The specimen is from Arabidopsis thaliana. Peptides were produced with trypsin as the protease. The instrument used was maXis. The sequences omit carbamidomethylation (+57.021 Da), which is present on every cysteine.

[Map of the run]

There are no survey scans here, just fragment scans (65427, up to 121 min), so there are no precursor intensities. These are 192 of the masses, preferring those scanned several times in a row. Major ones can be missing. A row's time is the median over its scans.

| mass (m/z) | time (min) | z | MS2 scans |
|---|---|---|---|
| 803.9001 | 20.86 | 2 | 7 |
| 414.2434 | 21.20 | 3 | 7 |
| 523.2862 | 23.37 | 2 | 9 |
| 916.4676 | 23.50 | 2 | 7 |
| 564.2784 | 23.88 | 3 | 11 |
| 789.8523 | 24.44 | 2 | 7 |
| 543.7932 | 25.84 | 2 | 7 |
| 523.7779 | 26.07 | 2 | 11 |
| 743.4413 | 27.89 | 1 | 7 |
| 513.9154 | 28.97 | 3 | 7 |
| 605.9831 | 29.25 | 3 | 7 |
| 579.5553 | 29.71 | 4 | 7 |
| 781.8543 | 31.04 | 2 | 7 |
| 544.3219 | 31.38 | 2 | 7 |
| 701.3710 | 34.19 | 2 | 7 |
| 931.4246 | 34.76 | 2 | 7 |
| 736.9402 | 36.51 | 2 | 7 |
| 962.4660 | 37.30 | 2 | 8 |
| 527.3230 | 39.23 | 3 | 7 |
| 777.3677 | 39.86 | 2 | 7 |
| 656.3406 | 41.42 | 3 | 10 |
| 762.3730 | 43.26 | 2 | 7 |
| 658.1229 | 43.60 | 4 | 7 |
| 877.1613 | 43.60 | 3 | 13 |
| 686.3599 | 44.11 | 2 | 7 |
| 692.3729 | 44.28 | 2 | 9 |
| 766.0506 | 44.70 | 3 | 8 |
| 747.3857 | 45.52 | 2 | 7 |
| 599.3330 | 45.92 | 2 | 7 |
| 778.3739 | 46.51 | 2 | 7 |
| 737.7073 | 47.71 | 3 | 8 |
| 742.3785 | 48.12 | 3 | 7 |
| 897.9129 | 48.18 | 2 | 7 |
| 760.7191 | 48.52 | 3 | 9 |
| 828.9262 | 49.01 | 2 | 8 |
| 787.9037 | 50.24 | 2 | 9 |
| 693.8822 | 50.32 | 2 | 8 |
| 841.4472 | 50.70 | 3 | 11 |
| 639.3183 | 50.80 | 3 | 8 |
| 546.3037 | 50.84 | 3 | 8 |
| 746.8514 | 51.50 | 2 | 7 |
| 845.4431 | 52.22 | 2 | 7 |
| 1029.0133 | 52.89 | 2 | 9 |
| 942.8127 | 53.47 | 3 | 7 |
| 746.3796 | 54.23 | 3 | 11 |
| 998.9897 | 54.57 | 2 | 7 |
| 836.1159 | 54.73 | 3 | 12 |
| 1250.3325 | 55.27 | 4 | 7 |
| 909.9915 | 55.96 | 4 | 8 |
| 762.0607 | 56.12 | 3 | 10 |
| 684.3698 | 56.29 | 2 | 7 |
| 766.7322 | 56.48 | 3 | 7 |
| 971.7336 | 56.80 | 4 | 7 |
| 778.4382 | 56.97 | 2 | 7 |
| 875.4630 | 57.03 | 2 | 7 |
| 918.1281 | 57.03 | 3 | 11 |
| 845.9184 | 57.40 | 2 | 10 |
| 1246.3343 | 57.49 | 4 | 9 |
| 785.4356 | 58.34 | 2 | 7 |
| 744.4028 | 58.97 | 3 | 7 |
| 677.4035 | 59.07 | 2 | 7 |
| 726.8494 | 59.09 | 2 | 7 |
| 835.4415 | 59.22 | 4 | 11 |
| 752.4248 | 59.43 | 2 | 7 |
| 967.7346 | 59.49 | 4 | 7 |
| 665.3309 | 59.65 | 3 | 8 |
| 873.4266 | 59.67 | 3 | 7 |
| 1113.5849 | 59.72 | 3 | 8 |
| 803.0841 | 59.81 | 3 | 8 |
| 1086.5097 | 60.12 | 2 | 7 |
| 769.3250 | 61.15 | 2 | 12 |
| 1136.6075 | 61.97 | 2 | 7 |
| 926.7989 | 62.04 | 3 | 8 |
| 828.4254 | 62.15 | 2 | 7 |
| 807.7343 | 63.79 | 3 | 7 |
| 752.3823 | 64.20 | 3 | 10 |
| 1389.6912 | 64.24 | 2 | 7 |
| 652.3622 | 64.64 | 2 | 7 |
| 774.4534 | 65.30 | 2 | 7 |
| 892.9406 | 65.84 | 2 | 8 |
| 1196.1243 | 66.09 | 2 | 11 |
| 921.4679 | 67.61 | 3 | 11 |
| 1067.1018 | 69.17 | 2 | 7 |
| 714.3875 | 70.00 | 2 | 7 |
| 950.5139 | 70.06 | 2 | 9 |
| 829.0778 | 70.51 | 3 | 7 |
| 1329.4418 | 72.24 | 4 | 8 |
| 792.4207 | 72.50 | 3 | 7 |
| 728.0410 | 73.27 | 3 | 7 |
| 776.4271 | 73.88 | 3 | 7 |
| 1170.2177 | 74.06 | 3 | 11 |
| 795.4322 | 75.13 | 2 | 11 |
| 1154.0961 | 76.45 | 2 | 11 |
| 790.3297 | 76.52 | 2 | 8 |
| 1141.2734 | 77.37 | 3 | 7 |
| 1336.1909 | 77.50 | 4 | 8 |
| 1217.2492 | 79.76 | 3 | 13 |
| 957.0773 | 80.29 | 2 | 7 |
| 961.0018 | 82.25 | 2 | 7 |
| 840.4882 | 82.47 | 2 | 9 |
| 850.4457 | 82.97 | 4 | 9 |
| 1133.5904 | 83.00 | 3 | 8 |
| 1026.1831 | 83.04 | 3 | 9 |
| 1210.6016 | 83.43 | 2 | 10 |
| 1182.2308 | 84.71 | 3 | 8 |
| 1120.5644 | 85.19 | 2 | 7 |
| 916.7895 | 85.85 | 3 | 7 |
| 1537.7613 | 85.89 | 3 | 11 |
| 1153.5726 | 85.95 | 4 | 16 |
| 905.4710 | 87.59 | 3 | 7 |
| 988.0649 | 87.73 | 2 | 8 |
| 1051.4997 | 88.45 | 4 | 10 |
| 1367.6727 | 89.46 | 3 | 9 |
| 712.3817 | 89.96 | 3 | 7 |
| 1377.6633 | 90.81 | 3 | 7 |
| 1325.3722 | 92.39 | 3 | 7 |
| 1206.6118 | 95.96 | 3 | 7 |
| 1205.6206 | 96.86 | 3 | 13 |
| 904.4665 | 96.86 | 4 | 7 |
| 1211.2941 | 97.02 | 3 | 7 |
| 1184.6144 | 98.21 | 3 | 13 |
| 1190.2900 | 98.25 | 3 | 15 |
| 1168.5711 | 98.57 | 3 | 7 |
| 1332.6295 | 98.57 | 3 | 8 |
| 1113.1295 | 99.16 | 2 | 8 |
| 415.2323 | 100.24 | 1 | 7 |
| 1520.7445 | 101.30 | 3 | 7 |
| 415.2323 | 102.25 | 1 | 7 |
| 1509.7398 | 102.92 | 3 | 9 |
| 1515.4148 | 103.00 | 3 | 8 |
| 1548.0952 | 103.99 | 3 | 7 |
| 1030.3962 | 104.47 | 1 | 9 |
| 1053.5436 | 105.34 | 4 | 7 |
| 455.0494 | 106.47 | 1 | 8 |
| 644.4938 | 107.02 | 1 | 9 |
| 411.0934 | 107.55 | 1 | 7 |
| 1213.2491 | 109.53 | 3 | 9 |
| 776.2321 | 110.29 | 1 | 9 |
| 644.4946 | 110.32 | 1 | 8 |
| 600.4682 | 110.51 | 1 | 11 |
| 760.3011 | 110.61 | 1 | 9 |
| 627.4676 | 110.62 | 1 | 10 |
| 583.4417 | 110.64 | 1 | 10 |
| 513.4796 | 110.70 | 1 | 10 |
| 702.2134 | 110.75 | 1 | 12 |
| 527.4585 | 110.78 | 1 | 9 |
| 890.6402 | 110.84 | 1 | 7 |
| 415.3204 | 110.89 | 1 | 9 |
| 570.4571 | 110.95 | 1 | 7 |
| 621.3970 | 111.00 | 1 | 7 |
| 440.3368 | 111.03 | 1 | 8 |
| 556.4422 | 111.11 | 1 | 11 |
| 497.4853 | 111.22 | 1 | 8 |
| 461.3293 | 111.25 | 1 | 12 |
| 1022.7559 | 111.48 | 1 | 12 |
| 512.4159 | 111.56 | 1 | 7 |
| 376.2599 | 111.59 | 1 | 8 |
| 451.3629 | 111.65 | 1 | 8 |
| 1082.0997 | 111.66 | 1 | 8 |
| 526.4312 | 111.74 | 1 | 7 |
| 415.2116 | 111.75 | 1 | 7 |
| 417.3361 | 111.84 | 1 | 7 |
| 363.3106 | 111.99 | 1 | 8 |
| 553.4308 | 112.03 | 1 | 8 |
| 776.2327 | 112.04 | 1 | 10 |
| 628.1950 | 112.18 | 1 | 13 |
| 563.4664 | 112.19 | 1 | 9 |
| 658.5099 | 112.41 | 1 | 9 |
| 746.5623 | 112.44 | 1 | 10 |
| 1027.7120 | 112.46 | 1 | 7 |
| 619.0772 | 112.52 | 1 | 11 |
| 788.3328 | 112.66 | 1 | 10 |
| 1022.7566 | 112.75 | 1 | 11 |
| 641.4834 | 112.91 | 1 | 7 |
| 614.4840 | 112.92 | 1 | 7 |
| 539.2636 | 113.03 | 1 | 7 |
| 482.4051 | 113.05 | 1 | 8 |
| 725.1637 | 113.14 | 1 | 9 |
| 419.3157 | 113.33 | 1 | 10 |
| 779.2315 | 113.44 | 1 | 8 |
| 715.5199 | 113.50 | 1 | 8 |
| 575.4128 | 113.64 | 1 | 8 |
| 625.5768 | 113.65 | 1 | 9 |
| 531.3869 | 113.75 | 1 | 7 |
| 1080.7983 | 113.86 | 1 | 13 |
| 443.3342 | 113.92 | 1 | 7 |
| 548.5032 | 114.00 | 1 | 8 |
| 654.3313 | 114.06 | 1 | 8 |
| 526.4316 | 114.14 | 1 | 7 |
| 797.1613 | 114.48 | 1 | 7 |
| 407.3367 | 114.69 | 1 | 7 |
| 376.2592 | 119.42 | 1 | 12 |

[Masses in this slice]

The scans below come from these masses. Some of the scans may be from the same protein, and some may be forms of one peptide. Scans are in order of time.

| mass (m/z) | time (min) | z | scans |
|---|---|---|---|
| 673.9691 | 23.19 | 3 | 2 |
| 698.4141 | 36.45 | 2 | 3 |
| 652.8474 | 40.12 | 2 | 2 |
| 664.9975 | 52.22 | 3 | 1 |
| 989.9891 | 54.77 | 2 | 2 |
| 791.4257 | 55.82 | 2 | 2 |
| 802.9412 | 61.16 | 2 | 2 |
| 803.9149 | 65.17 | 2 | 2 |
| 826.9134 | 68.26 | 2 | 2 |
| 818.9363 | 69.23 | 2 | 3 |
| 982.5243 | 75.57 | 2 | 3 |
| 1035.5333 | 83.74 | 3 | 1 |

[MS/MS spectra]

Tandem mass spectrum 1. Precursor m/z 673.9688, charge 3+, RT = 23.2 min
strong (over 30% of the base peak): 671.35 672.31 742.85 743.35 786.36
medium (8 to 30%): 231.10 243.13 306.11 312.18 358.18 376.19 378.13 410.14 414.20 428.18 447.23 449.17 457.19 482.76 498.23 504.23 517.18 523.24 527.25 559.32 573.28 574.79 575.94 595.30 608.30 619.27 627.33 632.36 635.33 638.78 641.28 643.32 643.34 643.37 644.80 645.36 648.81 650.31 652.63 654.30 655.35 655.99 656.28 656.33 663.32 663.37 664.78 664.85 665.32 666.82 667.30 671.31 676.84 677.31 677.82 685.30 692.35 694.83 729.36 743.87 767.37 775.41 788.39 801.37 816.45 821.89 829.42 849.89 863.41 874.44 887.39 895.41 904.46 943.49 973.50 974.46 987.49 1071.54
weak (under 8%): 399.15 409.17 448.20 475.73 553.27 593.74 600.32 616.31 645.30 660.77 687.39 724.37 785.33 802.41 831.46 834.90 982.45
Peak assignments: y6 at 635.33; y7 at 692.35; y8 at 829.42; y10 at 987.49; y12(2+) at 608.30; y15(2+) at 742.85; y16(2+) at 786.36; y17(2+) at 821.89; y18(2+) at 895.41; b2 at 231.10; b3 at 378.13; b4 at 449.17; b13(2+) at 664.78; y18-CH4SO(2+) at 863.41; precursor-CH4SO(3+) at 652.63; int M[+15.9949]AS at 306.11; int PGDE at 399.15; y15(2+)+i at 743.35
Possible peptides: {"TEM[+15.9949]ASPGDEVASHGSNLSSK": "90%"}

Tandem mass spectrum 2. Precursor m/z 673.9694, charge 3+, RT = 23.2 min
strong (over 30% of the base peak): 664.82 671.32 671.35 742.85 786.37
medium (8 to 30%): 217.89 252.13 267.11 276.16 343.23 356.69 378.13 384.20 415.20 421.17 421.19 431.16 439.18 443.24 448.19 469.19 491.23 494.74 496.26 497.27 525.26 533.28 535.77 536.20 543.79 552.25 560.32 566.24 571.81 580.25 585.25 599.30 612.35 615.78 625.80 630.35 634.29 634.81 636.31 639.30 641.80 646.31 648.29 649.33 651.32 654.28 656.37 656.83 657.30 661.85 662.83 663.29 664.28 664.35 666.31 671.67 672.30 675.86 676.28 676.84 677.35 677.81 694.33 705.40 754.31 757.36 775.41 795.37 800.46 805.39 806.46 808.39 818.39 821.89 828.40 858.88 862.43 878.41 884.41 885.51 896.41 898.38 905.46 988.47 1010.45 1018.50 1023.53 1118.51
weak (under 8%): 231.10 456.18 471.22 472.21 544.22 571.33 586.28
The same precursor as scan 1 and at about the same time. The peaks in common include that scan's b2, b3, y15(2+), y16(2+) and y17(2+).
Peak assignments: y14(2+) at 694.33; y15(2+) at 742.85; y16(2+) at 786.37; y17(2+) at 821.89; b2 at 231.10; b3 at 378.13; b5 at 536.20; y13-NH3(2+) at 657.30; b4-H2O at 431.16; b5-CH4SO at 472.21; precursor(2+) at 1010.45
Possible peptides: {"TEM[+15.9949]ASPGDEVASHGSNLSSK": "90%"}

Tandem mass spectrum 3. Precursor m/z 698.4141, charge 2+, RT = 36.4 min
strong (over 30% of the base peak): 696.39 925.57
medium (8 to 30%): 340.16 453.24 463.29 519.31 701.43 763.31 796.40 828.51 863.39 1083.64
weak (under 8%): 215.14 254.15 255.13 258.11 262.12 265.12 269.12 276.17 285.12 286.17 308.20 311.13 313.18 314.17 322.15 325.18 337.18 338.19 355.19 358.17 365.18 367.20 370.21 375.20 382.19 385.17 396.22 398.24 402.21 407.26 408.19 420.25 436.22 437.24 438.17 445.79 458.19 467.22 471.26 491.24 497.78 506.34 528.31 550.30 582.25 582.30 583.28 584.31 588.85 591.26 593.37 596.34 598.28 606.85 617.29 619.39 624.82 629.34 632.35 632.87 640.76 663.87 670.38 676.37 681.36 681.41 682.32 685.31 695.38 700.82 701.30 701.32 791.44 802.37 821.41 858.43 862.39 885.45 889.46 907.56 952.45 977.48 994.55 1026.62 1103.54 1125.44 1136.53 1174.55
Peak assignments: y4 at 420.25; y5 at 519.31; y8 at 828.51; y9 at 925.57; y9(2+) at 463.29; y10 at 1026.62; y11 at 1083.64; b4 at 370.21; b5 at 471.26; y9-H2O at 907.56; y13-H2O(2+) at 632.87; b5-H2O at 453.24; b6-H2O at 550.30; int VVS at 286.17; int PPL at 308.20; int AQGT at 358.17; int PPLVV at 506.34
Possible peptides: {"IAQGTPPLVVSSVK": "90%"}

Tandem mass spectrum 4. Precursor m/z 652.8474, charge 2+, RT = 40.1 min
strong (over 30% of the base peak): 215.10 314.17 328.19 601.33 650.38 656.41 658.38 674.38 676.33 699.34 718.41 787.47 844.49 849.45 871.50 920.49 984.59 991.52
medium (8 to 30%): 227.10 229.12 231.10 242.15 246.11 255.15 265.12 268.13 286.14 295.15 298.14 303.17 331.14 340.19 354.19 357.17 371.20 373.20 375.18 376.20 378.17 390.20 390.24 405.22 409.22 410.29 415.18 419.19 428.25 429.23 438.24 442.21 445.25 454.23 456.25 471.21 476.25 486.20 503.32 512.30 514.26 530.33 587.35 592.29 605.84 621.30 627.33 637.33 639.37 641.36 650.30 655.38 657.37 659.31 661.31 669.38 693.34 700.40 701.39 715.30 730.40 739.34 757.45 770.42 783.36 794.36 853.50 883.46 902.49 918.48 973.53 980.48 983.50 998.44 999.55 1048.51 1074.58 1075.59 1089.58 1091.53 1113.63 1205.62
Peak assignments: y4 at 390.24; y5 at 503.32; y7 at 718.41; y8 at 849.45; y9 at 920.49; y10 at 991.52; y12 at 1205.62; b2 at 215.10; b3 at 314.17; b5 at 456.25; y4-NH3 at 373.20; y7-H2O at 700.40; y7-NH3 at 701.39; b5-H2O at 438.24; a5 at 428.25; int VAA at 242.15; int DVA at 286.14; int DVAA at 357.17
Possible peptides: {"VDVAAMNTISGVK": "99%"}

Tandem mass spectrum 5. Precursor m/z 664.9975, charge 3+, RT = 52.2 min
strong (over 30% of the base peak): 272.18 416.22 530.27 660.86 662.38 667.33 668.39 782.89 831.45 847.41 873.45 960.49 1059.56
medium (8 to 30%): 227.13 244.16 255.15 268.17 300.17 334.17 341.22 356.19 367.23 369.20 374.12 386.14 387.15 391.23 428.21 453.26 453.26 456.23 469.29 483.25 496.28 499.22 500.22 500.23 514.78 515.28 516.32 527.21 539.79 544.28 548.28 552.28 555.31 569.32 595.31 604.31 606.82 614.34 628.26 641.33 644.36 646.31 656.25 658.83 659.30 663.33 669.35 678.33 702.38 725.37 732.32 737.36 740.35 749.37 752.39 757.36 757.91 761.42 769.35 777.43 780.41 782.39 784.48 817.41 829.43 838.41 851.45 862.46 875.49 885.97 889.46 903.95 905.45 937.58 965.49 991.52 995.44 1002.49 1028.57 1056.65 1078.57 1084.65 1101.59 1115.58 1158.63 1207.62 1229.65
Peak assignments: y4 at 416.22; y5 at 530.27; y6 at 667.33; y6(2+) at 334.17; y7 at 780.41; y8 at 851.45; y9 at 965.49; y9(2+) at 483.25; y10 at 1078.57; y10(2+) at 539.79; y11 at 1207.62; y11(2+) at 604.31; y12(2+) at 660.86; y13(2+) at 725.37; y14(2+) at 782.89; y15(2+) at 847.41; y16(2+) at 903.95; b2 at 300.17; y11-H2O(2+) at 595.31; y15-H2O(2+) at 838.41; a2 at 272.18; int EDE at 374.12
Possible peptides: {"WLEDELELNALHNPGSR": "99%"}

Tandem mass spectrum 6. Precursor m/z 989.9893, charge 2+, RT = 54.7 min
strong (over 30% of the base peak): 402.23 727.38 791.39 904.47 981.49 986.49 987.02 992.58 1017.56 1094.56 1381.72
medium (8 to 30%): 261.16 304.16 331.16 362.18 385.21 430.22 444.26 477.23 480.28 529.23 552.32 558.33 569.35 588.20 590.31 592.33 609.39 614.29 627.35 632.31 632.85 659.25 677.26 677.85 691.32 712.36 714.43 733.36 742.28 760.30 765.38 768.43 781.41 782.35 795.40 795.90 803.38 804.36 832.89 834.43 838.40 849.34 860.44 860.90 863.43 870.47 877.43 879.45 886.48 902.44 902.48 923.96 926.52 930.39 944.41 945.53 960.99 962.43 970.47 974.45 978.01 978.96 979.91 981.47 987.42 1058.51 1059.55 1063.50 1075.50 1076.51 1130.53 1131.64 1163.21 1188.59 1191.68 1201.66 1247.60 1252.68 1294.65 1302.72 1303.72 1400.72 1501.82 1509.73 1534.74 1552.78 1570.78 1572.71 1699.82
Peak assignments: y5 at 477.23; y6 at 590.31; y8 at 791.39; y9 at 904.47; y10 at 1017.56; y12 at 1201.66; y13 at 1302.72; y15 at 1501.82; b6 at 677.26; b8 at 849.34; b9 at 962.43; b10 at 1075.50; b11 at 1188.59; y12-H2O(2+) at 592.33; b5-H2O at 588.20; b6-H2O at 659.25; b7-H2O at 760.30; b9-H2O at 944.41; precursor-NH3(2+) at 981.47
Possible peptides: {"ETCSQATALLLSNLGGESK": "99%"}

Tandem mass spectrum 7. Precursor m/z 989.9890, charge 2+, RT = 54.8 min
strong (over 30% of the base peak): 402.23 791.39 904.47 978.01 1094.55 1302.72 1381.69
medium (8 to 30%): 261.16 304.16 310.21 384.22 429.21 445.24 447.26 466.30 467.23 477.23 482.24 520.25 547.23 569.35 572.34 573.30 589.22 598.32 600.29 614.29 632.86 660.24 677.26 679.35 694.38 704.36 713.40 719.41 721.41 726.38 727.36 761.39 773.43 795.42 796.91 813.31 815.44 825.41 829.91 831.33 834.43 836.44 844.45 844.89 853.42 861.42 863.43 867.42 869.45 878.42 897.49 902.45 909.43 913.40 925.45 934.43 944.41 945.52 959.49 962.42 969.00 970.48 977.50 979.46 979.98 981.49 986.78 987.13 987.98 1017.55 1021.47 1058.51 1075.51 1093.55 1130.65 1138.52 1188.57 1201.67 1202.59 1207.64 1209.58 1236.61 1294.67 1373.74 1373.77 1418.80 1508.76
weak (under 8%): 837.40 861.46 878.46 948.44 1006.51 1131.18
The same precursor as scan 6 and at about the same time. Recurring here: scan 6's b9, b10, y5, y8, y9, y10, y12 and y13.
Peak assignments: y5 at 477.23; y7 at 704.36; y8 at 791.39; y9 at 904.47; y10 at 1017.55; y11 at 1130.65; y12 at 1201.67; y13 at 1302.72; y14 at 1373.77; b6 at 677.26; b9 at 962.42; b10 at 1075.51; b8-H2O at 831.33; b9-H2O at 944.41; a9 at 934.43
Possible peptides: {"ETCSQATALLLSNLGGESK": "99%"}

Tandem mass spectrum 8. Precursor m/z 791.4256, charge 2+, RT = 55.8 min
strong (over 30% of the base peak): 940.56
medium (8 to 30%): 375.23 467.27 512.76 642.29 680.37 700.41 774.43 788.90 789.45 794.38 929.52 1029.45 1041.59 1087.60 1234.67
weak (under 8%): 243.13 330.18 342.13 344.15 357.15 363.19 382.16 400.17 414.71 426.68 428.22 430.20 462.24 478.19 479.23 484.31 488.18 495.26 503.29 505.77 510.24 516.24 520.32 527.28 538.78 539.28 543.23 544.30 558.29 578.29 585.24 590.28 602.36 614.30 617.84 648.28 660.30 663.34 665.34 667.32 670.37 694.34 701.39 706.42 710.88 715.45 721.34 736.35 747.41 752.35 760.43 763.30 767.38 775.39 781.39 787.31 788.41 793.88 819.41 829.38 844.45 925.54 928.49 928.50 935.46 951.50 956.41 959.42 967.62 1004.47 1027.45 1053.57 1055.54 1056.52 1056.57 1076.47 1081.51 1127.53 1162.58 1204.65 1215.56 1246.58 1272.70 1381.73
Peak assignments: y3 at 375.23; y4 at 503.29; y5 at 602.36; y6 at 715.45; y8 at 940.56; y9 at 1087.60; y9(2+) at 544.30; y10 at 1234.67; y10(2+) at 617.84; y11 at 1381.73; b4 at 495.26; b5 at 642.29; b3-H2O at 330.18; b6-H2O at 721.34; a4 at 467.27; a5 at 614.30
Possible peptides: {"VTFFM[+15.9949]PQLVQSLR": "99%"}

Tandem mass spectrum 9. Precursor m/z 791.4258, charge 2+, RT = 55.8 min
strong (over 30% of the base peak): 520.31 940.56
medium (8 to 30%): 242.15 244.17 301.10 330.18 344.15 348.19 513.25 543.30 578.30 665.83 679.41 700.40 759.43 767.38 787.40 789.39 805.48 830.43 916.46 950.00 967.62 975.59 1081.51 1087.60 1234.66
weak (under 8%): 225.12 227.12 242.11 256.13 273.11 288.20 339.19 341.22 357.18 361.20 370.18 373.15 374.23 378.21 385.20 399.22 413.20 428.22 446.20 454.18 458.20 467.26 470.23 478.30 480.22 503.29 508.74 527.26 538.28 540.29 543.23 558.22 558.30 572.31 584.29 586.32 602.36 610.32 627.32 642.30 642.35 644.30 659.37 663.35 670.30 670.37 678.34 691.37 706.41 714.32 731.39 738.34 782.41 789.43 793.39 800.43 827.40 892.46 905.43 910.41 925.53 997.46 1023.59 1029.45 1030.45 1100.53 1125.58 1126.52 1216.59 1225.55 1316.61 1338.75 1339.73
Same precursor as scan 8 and at about the same time. The peaks in common include that scan's b5, y4, y5, y8, y9 and y10.
Peak assignments: y2 at 288.20; y4 at 503.29; y5 at 602.36; y8 at 940.56; y9 at 1087.60; y10 at 1234.66; y11(2+) at 691.37; b3 at 348.19; b5 at 642.30; y11-CH4SO(2+) at 659.37; b3-H2O at 330.18; b5-CH4SO at 578.30; precursor-CH4SO(2+) at 759.43; int QLV at 341.22; int M[+15.9949]PQ at 373.15; int TFFM[+15.9949] at 543.23
Possible peptides: {"VTFFM[+15.9949]PQLVQSLR": "99%"}

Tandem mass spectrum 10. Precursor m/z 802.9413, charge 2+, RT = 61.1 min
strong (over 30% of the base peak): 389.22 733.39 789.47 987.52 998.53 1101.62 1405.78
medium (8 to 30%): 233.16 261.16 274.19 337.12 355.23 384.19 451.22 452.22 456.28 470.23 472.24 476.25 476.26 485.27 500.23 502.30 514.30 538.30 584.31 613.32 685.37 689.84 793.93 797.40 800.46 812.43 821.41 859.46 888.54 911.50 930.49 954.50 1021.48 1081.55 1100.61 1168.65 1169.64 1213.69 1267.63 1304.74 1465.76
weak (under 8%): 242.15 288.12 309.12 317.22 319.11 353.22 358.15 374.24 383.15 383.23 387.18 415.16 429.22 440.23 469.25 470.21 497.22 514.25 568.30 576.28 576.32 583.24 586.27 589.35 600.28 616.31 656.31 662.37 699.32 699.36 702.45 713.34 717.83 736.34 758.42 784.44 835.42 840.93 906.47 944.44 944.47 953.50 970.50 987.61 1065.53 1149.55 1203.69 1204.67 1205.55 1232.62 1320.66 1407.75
Peak assignments: y4 at 476.26; y5 at 589.35; y6 at 702.45; y7 at 789.47; y8 at 888.54; y9 at 987.61; y11 at 1203.69; y12 at 1304.74; y13 at 1405.78; y14-H2O(2+) at 758.42; b4-H2O at 384.19; b10-H2O at 998.53; precursor-H2O(2+) at 793.93
Possible peptides: {"AQTTTDVVSLLSEIK": "99%"}
Another precursor seems to contribute: FLQLLGAGNLVSDVR/2 at m/z 801.45, with b2 at 261.16; y2 at 274.19; b3 at 389.22; y4 at 476.25; b4 at 502.30; y8 at 859.46; y10 at 987.52; y11 at 1100.61; y12 at 1213.69

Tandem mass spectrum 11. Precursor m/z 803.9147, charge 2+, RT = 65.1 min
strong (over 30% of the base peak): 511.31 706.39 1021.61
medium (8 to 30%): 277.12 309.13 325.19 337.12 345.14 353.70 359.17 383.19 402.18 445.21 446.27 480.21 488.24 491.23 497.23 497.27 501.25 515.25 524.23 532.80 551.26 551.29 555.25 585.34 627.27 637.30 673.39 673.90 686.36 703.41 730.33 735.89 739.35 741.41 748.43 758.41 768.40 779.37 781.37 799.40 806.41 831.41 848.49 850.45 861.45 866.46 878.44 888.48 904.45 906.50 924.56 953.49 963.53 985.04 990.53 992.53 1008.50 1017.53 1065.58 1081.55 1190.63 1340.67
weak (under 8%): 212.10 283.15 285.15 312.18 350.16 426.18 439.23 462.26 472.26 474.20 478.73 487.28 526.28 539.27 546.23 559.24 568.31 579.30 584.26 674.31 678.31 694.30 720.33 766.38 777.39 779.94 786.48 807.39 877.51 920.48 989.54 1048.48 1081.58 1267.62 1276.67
Peak assignments: y4 at 462.26; y7 at 703.41; y8 at 850.45; y9 at 963.53; y14(2+) at 768.40; b4 at 383.19; b5 at 497.23; b5-NH3 at 480.21; b6-NH3 at 627.27
Possible peptides: {"APVDNFIM[+15.9949]GLASSIR": "90%"}

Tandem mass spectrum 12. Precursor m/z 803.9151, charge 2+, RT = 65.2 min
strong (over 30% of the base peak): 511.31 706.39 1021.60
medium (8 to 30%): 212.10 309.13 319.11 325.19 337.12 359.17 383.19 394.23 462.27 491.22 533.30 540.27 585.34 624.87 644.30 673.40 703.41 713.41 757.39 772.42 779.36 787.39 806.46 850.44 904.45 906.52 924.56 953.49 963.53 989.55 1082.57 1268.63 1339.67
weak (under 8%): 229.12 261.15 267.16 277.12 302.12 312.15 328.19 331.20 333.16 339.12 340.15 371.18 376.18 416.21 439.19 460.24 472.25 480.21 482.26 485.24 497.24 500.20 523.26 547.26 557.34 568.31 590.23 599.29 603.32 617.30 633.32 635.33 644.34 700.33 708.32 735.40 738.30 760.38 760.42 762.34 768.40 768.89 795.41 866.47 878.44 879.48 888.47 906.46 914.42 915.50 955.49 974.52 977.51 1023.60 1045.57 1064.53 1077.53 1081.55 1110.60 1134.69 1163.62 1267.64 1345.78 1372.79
The same precursor as scan 11 and at about the same time. The peaks in common include scan 11's b4, b5, y4, y7, y8, y9 and y14(2+).
Peak assignments: y4 at 462.27; y5 at 533.30; y7 at 703.41; y8 at 850.44; y9 at 963.53; y10 at 1110.60; y12 at 1339.67; y14(2+) at 768.40; b4 at 383.19; b5 at 497.24; b6 at 644.30; b7 at 757.39; b5-NH3 at 480.21; precursor-NH3(2+) at 795.41
Possible peptides: {"APVDNFIM[+15.9949]GLASSIR": "90%"}
Another precursor seems to contribute: LFPNIPPLIEVPTR/2 at m/z 803.47, with b4 at 472.25; y9 at 1021.60; y10 at 1134.69; y12 at 1345.78

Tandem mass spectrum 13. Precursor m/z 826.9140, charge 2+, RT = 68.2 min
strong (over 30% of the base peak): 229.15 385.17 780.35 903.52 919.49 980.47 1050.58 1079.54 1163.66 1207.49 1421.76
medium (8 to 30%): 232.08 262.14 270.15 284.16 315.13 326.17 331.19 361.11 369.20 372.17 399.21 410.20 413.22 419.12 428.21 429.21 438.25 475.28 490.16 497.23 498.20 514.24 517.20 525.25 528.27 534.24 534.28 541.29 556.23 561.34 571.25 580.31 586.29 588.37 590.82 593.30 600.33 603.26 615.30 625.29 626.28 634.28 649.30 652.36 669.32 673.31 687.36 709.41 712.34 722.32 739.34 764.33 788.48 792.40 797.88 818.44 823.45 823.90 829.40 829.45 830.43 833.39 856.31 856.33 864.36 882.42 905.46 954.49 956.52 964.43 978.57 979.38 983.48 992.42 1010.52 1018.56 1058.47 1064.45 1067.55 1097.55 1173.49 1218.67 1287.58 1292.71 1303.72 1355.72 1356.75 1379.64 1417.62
Peak assignments: y5 at 475.28; y6 at 588.37; y8 at 788.48; y9 at 903.52; y10 at 1050.58; y11 at 1163.66; y12 at 1292.71; y13 at 1421.76; b2 at 232.08; b3 at 361.11; b4 at 490.16; int CEE at 419.12
Possible peptides: {"ACEELFDSLLSGIAK": "99%"}

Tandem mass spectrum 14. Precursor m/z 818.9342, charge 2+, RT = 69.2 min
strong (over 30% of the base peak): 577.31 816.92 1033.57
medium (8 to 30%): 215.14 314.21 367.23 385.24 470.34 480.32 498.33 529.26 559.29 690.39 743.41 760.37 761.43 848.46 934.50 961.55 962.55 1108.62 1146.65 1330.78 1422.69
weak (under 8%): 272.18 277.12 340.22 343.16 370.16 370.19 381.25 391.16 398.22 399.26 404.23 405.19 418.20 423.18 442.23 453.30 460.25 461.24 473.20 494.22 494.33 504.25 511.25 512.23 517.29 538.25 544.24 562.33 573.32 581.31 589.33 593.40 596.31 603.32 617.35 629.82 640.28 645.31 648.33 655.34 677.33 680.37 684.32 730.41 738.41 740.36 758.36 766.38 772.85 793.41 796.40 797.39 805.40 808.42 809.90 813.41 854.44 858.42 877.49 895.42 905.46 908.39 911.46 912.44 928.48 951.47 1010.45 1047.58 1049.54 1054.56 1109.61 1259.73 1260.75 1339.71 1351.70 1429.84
Peak assignments: y5 at 577.31; y6 at 690.39; y7 at 761.43; y8 at 848.46; y9 at 961.55; y10 at 1108.62; y12 at 1351.70; b5 at 529.26; b5-H2O at 511.25; b5-NH3 at 512.23; int VNE at 343.16; int LSAI at 385.24; int NEF at 391.16; int VVNE at 442.23; int NEFL at 504.25
Possible peptides: {"SVVNEFLSAIPASFR": "90%"}

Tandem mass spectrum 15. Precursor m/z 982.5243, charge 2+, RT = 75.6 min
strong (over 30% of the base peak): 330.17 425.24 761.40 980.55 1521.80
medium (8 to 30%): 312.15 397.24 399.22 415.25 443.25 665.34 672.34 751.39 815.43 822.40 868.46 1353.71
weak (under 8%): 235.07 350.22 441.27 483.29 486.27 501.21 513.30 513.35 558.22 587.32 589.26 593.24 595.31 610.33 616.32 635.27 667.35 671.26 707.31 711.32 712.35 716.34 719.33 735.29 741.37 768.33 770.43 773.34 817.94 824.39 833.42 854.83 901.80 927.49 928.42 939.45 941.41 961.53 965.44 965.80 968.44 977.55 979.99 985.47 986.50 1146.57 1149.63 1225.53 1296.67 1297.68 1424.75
Peak assignments: y8 at 822.40; y11 at 1149.63; y12 at 1296.67; y13 at 1353.71; y14 at 1424.75; y15 at 1521.80; y15(2+) at 761.40; y16(2+) at 817.94; y17(2+) at 868.46; b3 at 330.17; b4 at 443.25; b8 at 815.43; b3-H2O at 312.15; b4-H2O at 425.24; a4 at 415.25; int PAGFL at 486.27; int PAGFLT at 587.32; y12+i at 1297.68
Possible peptides: {"VETLPAGFLTIASGLMDTK": "90%"}

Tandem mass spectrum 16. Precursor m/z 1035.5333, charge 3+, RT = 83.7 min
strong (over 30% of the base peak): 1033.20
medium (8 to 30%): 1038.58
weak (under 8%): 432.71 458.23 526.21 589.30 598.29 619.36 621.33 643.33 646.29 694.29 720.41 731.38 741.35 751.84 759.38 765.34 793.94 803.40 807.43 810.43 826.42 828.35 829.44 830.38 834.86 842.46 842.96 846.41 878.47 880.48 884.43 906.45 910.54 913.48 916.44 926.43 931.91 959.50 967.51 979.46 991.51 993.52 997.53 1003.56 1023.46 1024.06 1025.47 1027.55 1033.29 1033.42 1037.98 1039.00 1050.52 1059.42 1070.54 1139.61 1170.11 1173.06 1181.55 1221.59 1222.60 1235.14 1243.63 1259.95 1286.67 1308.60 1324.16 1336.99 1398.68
Peak assignments: y5 at 619.36; y6 at 720.41; y7 at 807.43; y8 at 878.47; y9 at 993.52; y10 at 1050.52; y12 at 1308.60; b9 at 997.53; b15(2+) at 842.46; b23(2+) at 1243.63; y12-NH3(2+) at 646.29
Possible peptides: {"KPEVADMILPLFIESLEEGDASTPSFLR": "90%"}

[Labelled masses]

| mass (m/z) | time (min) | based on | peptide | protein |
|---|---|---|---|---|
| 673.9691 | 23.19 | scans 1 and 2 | TEM[+15.9949]ASPGDEVASHGSNLSSK | PI4KA1 |
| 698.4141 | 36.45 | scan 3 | IAQGTPPLVVSSVK | PI4KA1 |
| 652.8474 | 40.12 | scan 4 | VDVAAMNTISGVK | PI4KA1 |
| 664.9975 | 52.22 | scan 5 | WLEDELELNALHNPGSR | PI4KA1 |
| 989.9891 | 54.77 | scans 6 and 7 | ETCSQATALLLSNLGGESK | PI4KA1 |
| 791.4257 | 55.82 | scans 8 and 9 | VTFFM[+15.9949]PQLVQSLR | PI4KA1 |
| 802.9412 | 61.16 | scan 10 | AQTTTDVVSLLSEIK | PI4KA1 |
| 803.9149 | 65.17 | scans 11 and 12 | APVDNFIM[+15.9949]GLASSIR | PI4KA1 |
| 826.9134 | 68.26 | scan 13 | ACEELFDSLLSGIAK | PI4KA1 |
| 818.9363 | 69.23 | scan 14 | SVVNEFLSAIPASFR | PI4KA1 |
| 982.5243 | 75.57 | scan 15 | VETLPAGFLTIASGLMDTK | PI4KA1 |
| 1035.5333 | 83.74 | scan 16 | KPEVADMILPLFIESLEEGDASTPSFLR | PI4KA1 |

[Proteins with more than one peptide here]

- Scans 1, 2, 3, 4, 5, 6, 7, 8, 9, 10, 11, 12, 13, 14, 15 and 16: 12 peptides of Phosphatidylinositol 4-kinase alpha 1 (PI4KA1, Q9SXA1). These scans cover residues 70-84, 220-239, 406-420, 474-488, 523-550, 604-622, 744-774, 798-810, 1006-1020, 1157-1175 and 1592-1604 of its 2028 residues.